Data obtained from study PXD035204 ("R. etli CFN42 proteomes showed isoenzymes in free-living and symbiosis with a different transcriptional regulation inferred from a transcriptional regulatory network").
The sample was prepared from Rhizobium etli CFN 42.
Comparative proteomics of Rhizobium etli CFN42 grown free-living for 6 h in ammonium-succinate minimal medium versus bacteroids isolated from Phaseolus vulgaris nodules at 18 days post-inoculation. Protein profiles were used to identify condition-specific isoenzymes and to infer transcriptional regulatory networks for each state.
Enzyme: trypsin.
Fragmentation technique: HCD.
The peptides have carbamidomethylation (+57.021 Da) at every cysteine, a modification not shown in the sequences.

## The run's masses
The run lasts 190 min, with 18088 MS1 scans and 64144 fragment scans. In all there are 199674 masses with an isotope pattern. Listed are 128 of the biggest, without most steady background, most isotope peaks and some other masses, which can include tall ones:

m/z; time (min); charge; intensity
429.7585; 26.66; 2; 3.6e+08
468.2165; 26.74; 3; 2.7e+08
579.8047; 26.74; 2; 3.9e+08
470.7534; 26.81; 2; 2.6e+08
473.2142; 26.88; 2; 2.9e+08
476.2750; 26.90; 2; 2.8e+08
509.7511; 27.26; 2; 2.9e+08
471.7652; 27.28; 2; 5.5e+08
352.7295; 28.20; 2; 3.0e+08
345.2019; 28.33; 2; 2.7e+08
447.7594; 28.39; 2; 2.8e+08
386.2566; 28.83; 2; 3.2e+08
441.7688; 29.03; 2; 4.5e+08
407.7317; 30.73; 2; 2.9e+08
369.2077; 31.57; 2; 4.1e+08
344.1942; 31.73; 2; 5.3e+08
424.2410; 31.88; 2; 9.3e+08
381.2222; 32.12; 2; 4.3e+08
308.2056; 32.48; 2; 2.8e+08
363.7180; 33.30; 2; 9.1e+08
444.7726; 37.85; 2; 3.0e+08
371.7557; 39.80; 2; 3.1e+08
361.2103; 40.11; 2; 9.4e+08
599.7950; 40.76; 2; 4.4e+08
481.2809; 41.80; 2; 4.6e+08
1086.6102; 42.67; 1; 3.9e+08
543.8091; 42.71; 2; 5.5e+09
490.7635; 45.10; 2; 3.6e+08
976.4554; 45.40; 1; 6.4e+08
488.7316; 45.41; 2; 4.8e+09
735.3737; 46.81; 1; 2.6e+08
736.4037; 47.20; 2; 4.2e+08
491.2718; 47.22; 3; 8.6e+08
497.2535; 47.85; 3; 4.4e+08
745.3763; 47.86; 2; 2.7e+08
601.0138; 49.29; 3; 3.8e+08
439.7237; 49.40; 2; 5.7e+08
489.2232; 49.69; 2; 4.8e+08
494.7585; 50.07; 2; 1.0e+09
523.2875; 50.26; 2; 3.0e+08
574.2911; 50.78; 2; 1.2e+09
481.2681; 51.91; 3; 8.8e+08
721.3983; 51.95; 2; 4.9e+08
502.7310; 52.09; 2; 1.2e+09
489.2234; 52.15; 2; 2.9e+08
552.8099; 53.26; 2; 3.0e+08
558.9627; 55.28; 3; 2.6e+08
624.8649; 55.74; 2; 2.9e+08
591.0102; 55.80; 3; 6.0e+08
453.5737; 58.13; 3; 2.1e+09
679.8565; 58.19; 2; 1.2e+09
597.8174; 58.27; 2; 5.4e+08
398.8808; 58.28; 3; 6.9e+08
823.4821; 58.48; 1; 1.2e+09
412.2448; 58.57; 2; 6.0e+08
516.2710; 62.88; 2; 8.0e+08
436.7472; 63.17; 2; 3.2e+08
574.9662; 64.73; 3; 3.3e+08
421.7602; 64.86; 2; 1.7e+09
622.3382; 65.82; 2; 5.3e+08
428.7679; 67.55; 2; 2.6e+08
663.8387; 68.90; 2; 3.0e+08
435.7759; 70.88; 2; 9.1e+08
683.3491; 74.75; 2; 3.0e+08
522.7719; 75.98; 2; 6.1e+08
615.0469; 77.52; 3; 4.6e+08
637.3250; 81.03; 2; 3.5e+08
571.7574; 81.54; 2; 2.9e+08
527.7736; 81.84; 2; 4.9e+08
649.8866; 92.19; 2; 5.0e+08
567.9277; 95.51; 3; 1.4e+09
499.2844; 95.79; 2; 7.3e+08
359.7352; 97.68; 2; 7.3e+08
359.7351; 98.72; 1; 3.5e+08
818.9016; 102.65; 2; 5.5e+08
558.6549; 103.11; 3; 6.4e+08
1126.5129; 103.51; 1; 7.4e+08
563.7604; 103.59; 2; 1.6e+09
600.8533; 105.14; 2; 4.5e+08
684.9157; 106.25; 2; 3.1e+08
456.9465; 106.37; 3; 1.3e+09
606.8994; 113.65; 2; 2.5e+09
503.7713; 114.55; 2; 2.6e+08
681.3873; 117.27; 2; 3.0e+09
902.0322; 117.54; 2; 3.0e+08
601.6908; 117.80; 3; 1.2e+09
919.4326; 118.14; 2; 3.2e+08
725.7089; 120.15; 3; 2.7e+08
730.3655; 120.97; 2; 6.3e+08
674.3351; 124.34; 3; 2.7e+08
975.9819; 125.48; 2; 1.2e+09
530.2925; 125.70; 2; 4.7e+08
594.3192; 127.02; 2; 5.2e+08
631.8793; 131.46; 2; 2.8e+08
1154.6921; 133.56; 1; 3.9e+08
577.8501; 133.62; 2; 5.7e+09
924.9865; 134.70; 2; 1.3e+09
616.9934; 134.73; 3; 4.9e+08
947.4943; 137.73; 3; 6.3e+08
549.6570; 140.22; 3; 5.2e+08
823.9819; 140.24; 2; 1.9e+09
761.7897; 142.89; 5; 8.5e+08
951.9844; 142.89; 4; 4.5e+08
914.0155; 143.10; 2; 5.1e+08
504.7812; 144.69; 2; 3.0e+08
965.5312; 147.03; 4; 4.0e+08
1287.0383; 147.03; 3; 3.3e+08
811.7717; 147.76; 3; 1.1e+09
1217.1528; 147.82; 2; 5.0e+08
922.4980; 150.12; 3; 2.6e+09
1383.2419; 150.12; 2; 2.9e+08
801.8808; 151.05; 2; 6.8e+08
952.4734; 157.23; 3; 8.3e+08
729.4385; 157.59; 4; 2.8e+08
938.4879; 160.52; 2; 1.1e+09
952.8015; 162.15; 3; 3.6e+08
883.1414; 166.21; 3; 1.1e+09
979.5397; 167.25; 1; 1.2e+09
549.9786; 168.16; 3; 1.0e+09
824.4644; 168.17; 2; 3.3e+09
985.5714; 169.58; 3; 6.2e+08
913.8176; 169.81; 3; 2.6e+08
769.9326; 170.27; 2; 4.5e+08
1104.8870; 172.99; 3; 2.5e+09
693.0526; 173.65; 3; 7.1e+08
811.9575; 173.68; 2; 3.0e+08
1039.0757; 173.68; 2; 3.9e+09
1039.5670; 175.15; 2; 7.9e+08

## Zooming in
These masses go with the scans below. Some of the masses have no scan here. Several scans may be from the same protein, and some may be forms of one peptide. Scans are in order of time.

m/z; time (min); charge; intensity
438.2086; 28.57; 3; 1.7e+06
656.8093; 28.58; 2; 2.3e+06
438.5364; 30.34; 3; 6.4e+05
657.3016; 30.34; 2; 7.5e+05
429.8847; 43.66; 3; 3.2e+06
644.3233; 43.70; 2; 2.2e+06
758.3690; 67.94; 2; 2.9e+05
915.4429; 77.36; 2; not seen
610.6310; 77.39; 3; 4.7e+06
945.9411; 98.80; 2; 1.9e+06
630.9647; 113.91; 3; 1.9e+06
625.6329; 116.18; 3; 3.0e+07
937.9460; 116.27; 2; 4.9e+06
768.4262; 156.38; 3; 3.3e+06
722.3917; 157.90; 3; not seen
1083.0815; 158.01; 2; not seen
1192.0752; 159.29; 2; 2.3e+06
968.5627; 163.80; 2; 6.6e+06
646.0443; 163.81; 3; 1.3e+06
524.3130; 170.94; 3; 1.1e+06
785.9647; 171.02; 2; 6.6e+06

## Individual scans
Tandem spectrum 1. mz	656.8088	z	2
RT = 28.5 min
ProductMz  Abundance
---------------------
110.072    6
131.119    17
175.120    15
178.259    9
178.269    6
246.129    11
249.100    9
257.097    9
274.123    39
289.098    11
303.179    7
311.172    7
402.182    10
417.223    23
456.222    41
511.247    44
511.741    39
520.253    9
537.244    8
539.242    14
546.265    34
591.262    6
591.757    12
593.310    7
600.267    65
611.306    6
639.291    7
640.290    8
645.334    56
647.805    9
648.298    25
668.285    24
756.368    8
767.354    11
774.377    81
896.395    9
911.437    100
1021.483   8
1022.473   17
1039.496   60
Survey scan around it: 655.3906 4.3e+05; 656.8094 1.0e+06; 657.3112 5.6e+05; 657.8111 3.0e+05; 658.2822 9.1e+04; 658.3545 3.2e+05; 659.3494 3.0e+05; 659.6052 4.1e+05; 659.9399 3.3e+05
Peptide: LCQHEVENGAR
How sure: 99%
Ions assigned:
- immonium H, 110.07
- y1, 175.12
- a2, 246.13
- b2, 274.12
- int. CQ, 289.10
- y3, 303.18
- b3, 402.18
- y4, 417.22
- y8(2+), 456.22
- y9-18(2+), 511.25
- y9-17(2+), 511.74
- y9(2+), 520.25
- b4, 539.24
- y5, 546.27
- y10-18(2+), 591.26
- y10-17(2+), 591.76
- y10(2+), 600.27
- a5, 640.29
- y6, 645.33
- p-18(2+), 647.81
- p-17(2+), 648.30
- b5, 668.29
- y7-18, 756.37
- b6, 767.35
- y7, 774.38
- b7, 896.40
- y8, 911.44
- y9-18, 1021.48
- y9-17, 1022.47
- y9, 1039.50

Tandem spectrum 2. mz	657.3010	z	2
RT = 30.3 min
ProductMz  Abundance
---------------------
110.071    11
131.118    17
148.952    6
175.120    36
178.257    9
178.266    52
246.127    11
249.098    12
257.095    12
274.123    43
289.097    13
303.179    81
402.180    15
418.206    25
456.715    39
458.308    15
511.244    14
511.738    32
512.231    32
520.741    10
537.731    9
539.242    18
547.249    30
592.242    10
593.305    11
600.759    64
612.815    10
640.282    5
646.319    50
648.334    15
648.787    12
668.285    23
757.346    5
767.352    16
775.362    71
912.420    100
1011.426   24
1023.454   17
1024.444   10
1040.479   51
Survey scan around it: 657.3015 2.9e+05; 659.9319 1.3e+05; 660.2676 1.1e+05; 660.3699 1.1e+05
Against scan 1, the neutral mass is about 0.98 Da heavier. Recurring here: scan 1's b2, b3, b4, b5, b6, y1 and y3. Shifted by that mass: that scan's y4 to 418.21, y5 to 547.25, y6 to 646.32, y7 to 775.36, y8 to 912.42.
Peptide: LCQHEVEN(+0.98)GAR
How sure: 99%
Ions assigned:
- immonium H, 110.07
- y1, 175.12
- a2, 246.13
- b2, 274.12
- int. CQ, 289.10
- y3, 303.18
- b3, 402.18
- y4, 418.21
- y8(2+), 456.72
- a4, 511.24
- y9-18(2+), 511.74
- y9-17(2+), 512.23
- y9(2+), 520.74
- b4, 539.24
- y5, 547.25
- y10-17(2+), 592.24
- y10(2+), 600.76
- y6, 646.32
- p-17(2+), 648.79
- b5, 668.29
- y7-18, 757.35
- b6, 767.35
- y7, 775.36
- y8, 912.42
- b8, 1011.43
- y9-17, 1023.45
- y9, 1040.48

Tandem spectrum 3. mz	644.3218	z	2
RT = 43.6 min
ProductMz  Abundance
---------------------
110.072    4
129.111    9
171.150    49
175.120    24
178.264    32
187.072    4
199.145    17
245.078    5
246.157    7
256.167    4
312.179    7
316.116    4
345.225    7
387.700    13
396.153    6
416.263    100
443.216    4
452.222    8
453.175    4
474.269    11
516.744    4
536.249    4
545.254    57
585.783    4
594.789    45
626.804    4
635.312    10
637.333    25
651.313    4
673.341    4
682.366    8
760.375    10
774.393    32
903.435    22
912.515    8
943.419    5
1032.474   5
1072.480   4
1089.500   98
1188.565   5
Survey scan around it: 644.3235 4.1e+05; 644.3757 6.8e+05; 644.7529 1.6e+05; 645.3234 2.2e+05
Peptide: VVGEEHYEVAR
How sure: 99%
Ions assigned:
- immonium H, 110.07
- a2, 171.15
- y1, 175.12
- int. GE, 187.07
- b2, 199.15
- y2, 246.16
- b3, 256.17
- int. GEE, 316.12
- y3, 345.23
- y6(2+), 387.70
- int. EEH, 396.15
- y7-18(2+), 443.22
- y7(2+), 452.22
- int. GEEH, 453.18
- y4, 474.27
- y8(2+), 516.74
- y9-18(2+), 536.25
- y9(2+), 545.25
- y10-18(2+), 585.78
- y10(2+), 594.79
- p-18(2+), 635.31
- y5, 637.33
- b6, 651.31
- y6, 774.39
- y7, 903.44
- b8, 943.42
- y8, 1032.47
- y9-17, 1072.48
- y9, 1089.50
- y10, 1188.57

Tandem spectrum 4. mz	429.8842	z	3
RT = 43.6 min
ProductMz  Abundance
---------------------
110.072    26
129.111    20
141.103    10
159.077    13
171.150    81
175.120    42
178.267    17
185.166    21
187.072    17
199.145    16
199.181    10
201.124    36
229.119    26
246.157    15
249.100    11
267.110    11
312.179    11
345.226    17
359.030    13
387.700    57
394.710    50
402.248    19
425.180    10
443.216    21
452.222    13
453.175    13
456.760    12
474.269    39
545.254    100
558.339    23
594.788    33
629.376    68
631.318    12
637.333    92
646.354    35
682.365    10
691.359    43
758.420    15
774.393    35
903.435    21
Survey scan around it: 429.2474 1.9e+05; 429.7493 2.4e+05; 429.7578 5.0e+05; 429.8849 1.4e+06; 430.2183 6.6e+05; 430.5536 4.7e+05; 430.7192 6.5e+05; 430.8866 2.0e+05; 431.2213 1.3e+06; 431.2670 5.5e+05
The same neutral mass as scan 3, in a different charge state and at about the same time. Recurring here: scan 3's y4, y5, y6, y6(2+), y7, y7(2+), y9(2+) and y10(2+).
Peptide: VVGEEHYEVAR
How sure: 99%
Ions assigned:
- immonium H, 110.07
- int. GE-28, 159.08
- a2, 171.15
- y1, 175.12
- int. GE, 187.07
- b2, 199.15
- int. EV-28, 201.12
- int. EV, 229.12
- y2, 246.16
- int. EH-18, 249.10
- int. EH, 267.11
- y3, 345.23
- y6(2+), 387.70
- y7-18(2+), 443.22
- y7(2+), 452.22
- int. GEEH, 453.18
- y4, 474.27
- y9(2+), 545.25
- y10(2+), 594.79
- y5, 637.33
- y6, 774.39
- y7, 903.44

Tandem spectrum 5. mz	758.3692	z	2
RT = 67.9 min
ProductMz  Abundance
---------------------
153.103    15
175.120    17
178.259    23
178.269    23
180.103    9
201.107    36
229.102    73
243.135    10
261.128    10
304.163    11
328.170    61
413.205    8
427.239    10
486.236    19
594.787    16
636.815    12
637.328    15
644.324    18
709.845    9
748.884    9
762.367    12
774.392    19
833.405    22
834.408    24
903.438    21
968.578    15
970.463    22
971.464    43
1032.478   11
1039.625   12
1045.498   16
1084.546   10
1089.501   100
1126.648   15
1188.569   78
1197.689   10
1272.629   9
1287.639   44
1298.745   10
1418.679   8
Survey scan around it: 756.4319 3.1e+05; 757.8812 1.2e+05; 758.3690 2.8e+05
Compared with scan 4, the neutral mass is about 228.09 Da heavier. Shared peaks include that scan's y1, y5, y6, y7 and y10(2+). Moved by the same mass: that scan's b2 to 427.24 (b4 here).
Peptide: PMVVGEEHYEVAR
How sure: 99%
Ions assigned:
- y1, 175.12
- a2, 201.11
- b2, 229.10
- b3, 328.17
- b4, 427.24
- y10(2+), 594.79
- y5, 637.33
- y11(2+), 644.32
- y12(2+), 709.85
- y6, 774.39
- y7, 903.44
- y8, 1032.48
- y9, 1089.50
- y10, 1188.57
- y11, 1287.64
- y12, 1418.68

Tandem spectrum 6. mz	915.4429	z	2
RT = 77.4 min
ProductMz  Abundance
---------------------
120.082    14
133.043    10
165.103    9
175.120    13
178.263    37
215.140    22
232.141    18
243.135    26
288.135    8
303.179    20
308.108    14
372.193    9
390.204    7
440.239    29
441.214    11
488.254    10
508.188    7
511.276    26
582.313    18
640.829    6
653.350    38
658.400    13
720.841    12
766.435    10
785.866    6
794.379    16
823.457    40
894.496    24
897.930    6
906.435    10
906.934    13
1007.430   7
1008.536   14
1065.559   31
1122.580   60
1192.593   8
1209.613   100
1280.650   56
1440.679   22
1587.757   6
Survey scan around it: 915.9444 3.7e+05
Peptide: EIFCASGGNAGIAAAHAGR
How sure: 99%
Ions assigned:
- immonium F, 120.08
- immonium C(cam), 133.04
- y1, 175.12
- a2, 215.14
- y2, 232.14
- b2, 243.14
- y3, 303.18
- int. FC, 308.11
- b3-18, 372.19
- b3, 390.20
- y4, 440.24
- y5, 511.28
- y6, 582.31
- y15(2+), 640.83
- y7, 653.35
- y16(2+), 720.84
- y8, 766.44
- y17-17(2+), 785.87
- y17(2+), 794.38
- y9, 823.46
- y10, 894.50
- p-18(2+), 906.44
- p-17(2+), 906.93
- b10, 1007.43
- y11, 1008.54
- y12, 1065.56
- y13, 1122.58
- y14-17, 1192.59
- y14, 1209.61
- y15, 1280.65
- y16, 1440.68
- y17, 1587.76

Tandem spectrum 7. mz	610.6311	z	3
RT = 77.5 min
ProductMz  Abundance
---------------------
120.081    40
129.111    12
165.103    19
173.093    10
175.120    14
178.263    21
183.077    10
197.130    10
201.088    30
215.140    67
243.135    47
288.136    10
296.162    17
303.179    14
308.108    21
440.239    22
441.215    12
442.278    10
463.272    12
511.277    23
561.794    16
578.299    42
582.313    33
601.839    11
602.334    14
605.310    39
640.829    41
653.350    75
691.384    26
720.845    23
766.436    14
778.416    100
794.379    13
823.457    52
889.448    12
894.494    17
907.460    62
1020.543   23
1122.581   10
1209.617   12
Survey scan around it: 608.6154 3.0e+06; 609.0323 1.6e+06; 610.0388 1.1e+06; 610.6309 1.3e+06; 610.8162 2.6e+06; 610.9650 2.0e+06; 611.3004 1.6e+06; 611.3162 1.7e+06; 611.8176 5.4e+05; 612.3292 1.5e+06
Same neutral mass as scan 6, at another charge and at about the same time. Shared peaks include that scan's y8, y9, y10, y13, y14, y15(2+), y16(2+) and y17(2+).
Peptide: EIFCASGGNAGIAAAHAGR
How sure: 99%
Ions assigned:
- immonium F, 120.08
- y1, 175.12
- a2, 215.14
- b2, 243.14
- y3, 303.18
- int. FC, 308.11
- y4, 440.24
- y5, 511.28
- y13(2+), 561.79
- y6, 582.31
- y14(2+), 605.31
- y15(2+), 640.83
- y7, 653.35
- y16(2+), 720.85
- y8, 766.44
- y17(2+), 794.38
- y9, 823.46
- y10, 894.49
- y13, 1122.58
- y14, 1209.62

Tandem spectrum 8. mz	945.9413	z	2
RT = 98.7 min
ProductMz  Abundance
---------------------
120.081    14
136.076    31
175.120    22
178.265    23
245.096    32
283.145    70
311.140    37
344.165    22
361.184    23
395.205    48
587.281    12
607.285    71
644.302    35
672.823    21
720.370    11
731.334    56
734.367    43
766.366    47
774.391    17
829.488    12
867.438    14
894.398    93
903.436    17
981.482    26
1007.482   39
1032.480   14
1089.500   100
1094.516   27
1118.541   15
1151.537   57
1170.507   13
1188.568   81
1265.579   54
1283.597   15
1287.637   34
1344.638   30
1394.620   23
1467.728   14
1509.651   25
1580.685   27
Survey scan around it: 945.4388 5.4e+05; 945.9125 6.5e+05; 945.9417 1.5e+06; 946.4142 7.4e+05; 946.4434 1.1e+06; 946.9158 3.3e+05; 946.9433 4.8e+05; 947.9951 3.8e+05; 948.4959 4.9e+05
Against scan 5, this peptide measures about 375.14 Da heavier. Shared peaks include scan 5's y1, y6, y7, y8, y9, y10 and y11.
Peptide: MLDPM(+15.99)VVGEEHYEVAR
How sure: 99%
Ions assigned:
- immonium Y, 136.08
- y1, 175.12
- int. PM(+15.99)V, 344.17
- y13-64(2+), 734.37
- y13(2+), 766.37
- y6, 774.39
- y7, 903.44
- y8, 1032.48
- y9, 1089.50
- y10, 1188.57
- y11, 1287.64
- y13-64, 1467.73
Apparently also in the isolation window: YFADENGSIYSGPEGER, 2+, precursor 945.91. Ions: b2 311.14, y3 361.18, y5 587.28, y6 644.30, y7 731.33, y8 894.40, y9 1007.48, y10 1094.52, y11 1151.54, y12 1265.58, y13 1394.62, y14 1509.65, y15 1580.69

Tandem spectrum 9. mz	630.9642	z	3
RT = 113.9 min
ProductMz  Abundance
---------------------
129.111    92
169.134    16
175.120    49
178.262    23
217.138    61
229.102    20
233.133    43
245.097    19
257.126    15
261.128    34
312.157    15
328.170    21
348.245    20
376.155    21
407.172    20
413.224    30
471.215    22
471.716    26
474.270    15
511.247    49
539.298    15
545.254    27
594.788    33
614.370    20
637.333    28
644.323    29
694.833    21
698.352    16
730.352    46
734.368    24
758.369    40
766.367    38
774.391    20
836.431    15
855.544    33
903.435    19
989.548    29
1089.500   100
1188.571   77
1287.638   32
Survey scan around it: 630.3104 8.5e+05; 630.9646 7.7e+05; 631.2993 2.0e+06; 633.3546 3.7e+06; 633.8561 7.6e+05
Same neutral mass as scan 8, at another charge, but 15 min later. A modification may sit on another residue here, which would move the fragments between the two sites. Recurring here: that scan's y1, y6, y7, y9, y10 and y11.
Peptide: M(+15.99)LDPMVVGEEHYEVAR
How sure: 99%
Ions assigned:
- y1, 175.12
- int. PM, 229.10
- a2, 233.13
- b2, 261.13
- b3-64, 312.16
- int. PMV, 328.17
- b3, 376.16
- y4, 474.27
- y9(2+), 545.25
- y10(2+), 594.79
- y5, 637.33
- y11(2+), 644.32
- y13(2+), 758.37
- y6, 774.39
- y7, 903.44
- y9, 1089.50
- y10, 1188.57
- y11, 1287.64

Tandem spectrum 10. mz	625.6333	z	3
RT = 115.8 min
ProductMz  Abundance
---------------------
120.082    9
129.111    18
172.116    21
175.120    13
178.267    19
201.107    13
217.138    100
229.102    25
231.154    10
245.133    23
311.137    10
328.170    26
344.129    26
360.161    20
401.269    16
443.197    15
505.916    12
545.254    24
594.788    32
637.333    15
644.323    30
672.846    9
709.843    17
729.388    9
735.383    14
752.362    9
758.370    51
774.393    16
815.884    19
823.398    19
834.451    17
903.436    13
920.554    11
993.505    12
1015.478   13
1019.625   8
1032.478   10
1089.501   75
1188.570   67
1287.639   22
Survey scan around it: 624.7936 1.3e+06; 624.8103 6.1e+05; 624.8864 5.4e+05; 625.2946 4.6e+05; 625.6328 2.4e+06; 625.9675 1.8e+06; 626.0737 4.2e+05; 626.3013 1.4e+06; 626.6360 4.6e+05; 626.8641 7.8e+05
Relative to scan 8, this peptide measures about 15.99 Da lighter. The peaks in common include that scan's y1, y6, y7, y8, y9, y10 and y11. Shifted by that mass, divided by the ion's charge: that scan's y13(2+) to 758.37.
Peptide: MLDPMVVGEEHYEVAR
How sure: 99%
Ions assigned:
- y1, 175.12
- int. PM-28, 201.11
- a2, 217.14
- int. PM, 229.10
- b2, 245.13
- int. PMV, 328.17
- int. DPM, 344.13
- b3, 360.16
- int. DPMV, 443.20
- y13(3+), 505.92
- y9(2+), 545.25
- y10(2+), 594.79
- y5, 637.33
- y11(2+), 644.32
- y12(2+), 709.84
- y13(2+), 758.37
- y6, 774.39
- y14(2+), 815.88
- y7, 903.44
- y8, 1032.48
- y9, 1089.50
- y10, 1188.57
- y11, 1287.64

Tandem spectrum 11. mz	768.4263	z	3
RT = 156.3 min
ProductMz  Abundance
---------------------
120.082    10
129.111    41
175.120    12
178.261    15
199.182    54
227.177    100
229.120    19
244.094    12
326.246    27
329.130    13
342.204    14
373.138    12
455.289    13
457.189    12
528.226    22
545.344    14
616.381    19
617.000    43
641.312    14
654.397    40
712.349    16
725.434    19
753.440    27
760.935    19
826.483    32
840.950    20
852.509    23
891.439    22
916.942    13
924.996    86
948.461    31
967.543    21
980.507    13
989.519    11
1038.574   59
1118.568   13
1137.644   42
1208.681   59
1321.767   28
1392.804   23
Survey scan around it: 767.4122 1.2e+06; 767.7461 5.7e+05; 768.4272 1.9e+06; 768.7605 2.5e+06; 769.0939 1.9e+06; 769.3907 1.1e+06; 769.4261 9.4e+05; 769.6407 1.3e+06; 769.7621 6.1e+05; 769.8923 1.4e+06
Peptide: ILVEPACGAALAVADVHAGLLSR
How sure: 99%
Ions assigned:
- y1, 175.12
- a2, 199.18
- b2, 227.18
- int. VE, 229.12
- b3, 326.25
- int. PAC, 329.13
- int. LVE, 342.20
- b4, 455.29
- int. PACGA, 457.19
- int. PACGAA, 528.23
- y5, 545.34
- y6, 616.38
- y7, 753.44
- y16(2+), 760.94
- y17(2+), 840.95
- y8, 852.51
- y19(2+), 925.00
- y9, 967.54
- y20-18(2+), 980.51
- y20(2+), 989.52
- y10, 1038.57
- y11, 1137.64
- y12, 1208.68
- y13, 1321.77
- y14, 1392.80

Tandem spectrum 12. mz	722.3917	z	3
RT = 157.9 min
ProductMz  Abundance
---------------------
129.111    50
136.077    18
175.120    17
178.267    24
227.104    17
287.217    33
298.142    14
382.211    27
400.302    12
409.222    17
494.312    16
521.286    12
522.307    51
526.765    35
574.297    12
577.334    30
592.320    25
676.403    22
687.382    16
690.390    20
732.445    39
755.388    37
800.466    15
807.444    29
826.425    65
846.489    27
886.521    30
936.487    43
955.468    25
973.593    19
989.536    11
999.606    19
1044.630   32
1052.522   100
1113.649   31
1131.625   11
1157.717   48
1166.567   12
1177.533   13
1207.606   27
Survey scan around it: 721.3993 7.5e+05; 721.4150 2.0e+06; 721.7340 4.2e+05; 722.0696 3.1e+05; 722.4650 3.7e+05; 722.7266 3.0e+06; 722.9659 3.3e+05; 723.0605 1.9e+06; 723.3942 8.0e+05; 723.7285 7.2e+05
Peptide: LGTHIPLPGLNPEAYAQAFR
How sure: 99%
Ions assigned:
- immonium Y, 136.08
- y1, 175.12
- int. PE, 227.10
- int. PEA, 298.14
- int. PGLN, 382.21
- b4, 409.22
- a5, 494.31
- y4, 521.29
- b5, 522.31
- y9(2+), 526.77
- y5, 592.32
- b7, 732.45
- y6, 755.39
- y7, 826.43
- b9, 886.52
- y8, 955.47
- b10, 999.61
- y9, 1052.52
- b11, 1113.65
- y10, 1166.57

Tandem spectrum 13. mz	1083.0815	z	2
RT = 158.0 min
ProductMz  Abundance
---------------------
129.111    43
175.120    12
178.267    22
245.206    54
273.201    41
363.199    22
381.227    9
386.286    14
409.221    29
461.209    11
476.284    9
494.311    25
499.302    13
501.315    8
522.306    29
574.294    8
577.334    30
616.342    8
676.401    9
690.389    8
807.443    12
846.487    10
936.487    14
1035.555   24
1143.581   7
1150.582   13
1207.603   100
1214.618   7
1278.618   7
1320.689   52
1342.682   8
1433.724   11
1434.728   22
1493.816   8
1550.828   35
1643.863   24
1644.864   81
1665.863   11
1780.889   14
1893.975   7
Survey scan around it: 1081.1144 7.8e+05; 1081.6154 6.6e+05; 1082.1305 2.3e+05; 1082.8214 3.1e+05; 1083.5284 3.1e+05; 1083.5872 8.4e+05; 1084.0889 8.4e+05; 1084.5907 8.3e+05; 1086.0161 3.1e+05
Same neutral mass as scan 12, at another charge and at about the same time. Recurring here: scan 12's b4, b5 and y1.
Peptide: LGTHIPLPGLNPEAYAQAFR
How sure: 90%
Ions assigned:
- y1, 175.12
- a4, 381.23
- b4, 409.22
- a5, 494.31
- b5, 522.31
- y13, 1433.72
- y15, 1643.86

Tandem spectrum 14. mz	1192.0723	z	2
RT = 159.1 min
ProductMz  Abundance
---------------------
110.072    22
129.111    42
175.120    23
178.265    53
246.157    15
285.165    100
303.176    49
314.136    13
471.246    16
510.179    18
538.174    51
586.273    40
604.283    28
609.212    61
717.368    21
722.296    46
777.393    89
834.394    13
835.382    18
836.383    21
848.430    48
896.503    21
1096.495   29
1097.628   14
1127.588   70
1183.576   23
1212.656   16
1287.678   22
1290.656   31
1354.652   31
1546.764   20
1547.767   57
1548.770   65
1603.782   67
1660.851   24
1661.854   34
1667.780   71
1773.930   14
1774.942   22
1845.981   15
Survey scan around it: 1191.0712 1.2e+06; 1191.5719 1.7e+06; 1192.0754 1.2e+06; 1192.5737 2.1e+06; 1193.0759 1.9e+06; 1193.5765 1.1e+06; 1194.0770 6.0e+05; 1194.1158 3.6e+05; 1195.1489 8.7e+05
Peptide: none found

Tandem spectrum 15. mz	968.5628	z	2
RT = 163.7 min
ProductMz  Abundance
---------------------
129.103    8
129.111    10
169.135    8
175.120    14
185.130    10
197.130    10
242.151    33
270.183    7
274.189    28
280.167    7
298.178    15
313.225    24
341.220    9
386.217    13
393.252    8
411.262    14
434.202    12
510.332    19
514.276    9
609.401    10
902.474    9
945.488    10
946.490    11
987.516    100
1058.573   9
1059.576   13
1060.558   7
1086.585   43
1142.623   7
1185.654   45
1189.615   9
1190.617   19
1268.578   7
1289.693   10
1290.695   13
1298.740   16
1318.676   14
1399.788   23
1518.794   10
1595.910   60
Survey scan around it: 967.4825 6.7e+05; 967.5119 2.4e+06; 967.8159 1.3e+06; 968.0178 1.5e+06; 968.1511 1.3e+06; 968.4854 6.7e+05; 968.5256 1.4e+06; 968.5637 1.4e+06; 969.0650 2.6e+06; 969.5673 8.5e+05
Peptide: ALGVPVTIVVPETTAVDVR
How sure: 99%
Ions assigned:
- int. VP-28, 169.14
- y1, 175.12
- b2, 185.13
- int. VP, 197.13
- b3, 242.15
- int. LGV, 270.18
- y2, 274.19
- int. PVT-18, 280.17
- int. PVT, 298.18
- a4, 313.23
- b4, 341.22
- int. PVTI, 411.26
- int. PVTIV, 510.33
- int. PVTIVV, 609.40
- y9, 987.52
- y10, 1086.59
- y11, 1185.65
- y12, 1298.74
- y13, 1399.79
- y15, 1595.91

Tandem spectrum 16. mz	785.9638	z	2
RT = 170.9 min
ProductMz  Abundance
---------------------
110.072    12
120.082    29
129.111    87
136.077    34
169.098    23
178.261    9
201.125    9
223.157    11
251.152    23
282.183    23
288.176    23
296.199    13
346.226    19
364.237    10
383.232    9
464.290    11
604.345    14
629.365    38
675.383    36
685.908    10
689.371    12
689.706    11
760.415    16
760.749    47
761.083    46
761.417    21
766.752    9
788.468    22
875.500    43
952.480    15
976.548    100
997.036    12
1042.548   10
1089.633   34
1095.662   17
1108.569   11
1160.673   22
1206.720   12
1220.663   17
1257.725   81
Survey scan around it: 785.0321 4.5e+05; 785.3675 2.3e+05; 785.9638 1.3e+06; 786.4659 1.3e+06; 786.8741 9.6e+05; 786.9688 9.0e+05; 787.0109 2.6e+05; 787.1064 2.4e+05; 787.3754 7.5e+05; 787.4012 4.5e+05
Peptide: ISLPAITSIATSLGAR
How sure: 99%
Ions assigned:
- int. PA, 169.10
- b2, 201.13
- int. LPA, 282.18
- b3-18, 296.20
- int. PAIT, 383.23
- b5-18, 464.29
- y6, 604.35
- y13(2+), 629.37
- y7, 675.38
- y14(2+), 685.91
- y8, 788.47
- y9, 875.50
- y10, 976.55
- y11, 1089.63
- y12, 1160.67
- y13, 1257.73

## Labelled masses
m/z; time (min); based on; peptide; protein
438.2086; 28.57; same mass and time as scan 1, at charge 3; LCQHEVENGAR; L-serine ammonia-lyase (Q2K2V1)
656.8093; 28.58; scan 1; LCQHEVENGAR; L-serine ammonia-lyase (Q2K2V1)
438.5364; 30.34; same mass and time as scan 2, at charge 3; LCQHEVEN(+0.98)GAR; L-serine ammonia-lyase (Q2K2V1)
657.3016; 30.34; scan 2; LCQHEVEN(+0.98)GAR; L-serine ammonia-lyase (Q2K2V1)
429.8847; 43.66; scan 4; VVGEEHYEVAR; atpD
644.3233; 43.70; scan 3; VVGEEHYEVAR; atpD
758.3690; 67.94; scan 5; PMVVGEEHYEVAR; atpD
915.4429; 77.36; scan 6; EIFCASGGNAGIAAAHAGR; L-serine ammonia-lyase (Q2K2V1)
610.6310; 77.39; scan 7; EIFCASGGNAGIAAAHAGR; L-serine ammonia-lyase (Q2K2V1)
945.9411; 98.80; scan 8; MLDPM(+15.99)VVGEEHYEVAR; atpD
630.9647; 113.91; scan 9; M(+15.99)LDPMVVGEEHYEVAR; atpD
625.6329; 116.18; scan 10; MLDPMVVGEEHYEVAR; atpD
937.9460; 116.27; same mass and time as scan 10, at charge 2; MLDPMVVGEEHYEVAR; atpD
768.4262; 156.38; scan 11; ILVEPACGAALAVADVHAGLLSR; L-serine ammonia-lyase (Q2K2V1)
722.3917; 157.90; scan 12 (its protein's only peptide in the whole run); LGTHIPLPGLNPEAYAQAFR; secY (rests on one peptide)
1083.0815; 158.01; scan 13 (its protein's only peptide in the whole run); LGTHIPLPGLNPEAYAQAFR; secY (rests on one peptide)
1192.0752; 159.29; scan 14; not assigned; -
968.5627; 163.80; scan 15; ALGVPVTIVVPETTAVDVR; L-serine ammonia-lyase (Q2K2V1)
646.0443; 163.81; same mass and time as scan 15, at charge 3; ALGVPVTIVVPETTAVDVR; L-serine ammonia-lyase (Q2K2V1)
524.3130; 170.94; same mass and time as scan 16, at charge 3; ISLPAITSIATSLGAR; L-serine ammonia-lyase (Q2K2V1)
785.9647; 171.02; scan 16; ISLPAITSIATSLGAR; L-serine ammonia-lyase (Q2K2V1)

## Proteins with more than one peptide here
- Scans 1, 2, 6, 7, 11, 15 and 16: 5 peptides of L-serine ammonia-lyase (RHE_CH04092, Q2K2V1). These scans cover residues 47-95, 208-223 and 261-283 of its 310 residues.
- Scans 3, 4, 5, 8, 9 and 10: 3 peptides of ATP synthase subunit beta (atpD, Q2K3H0). These scans cover residues 356-371 of its 475 residues.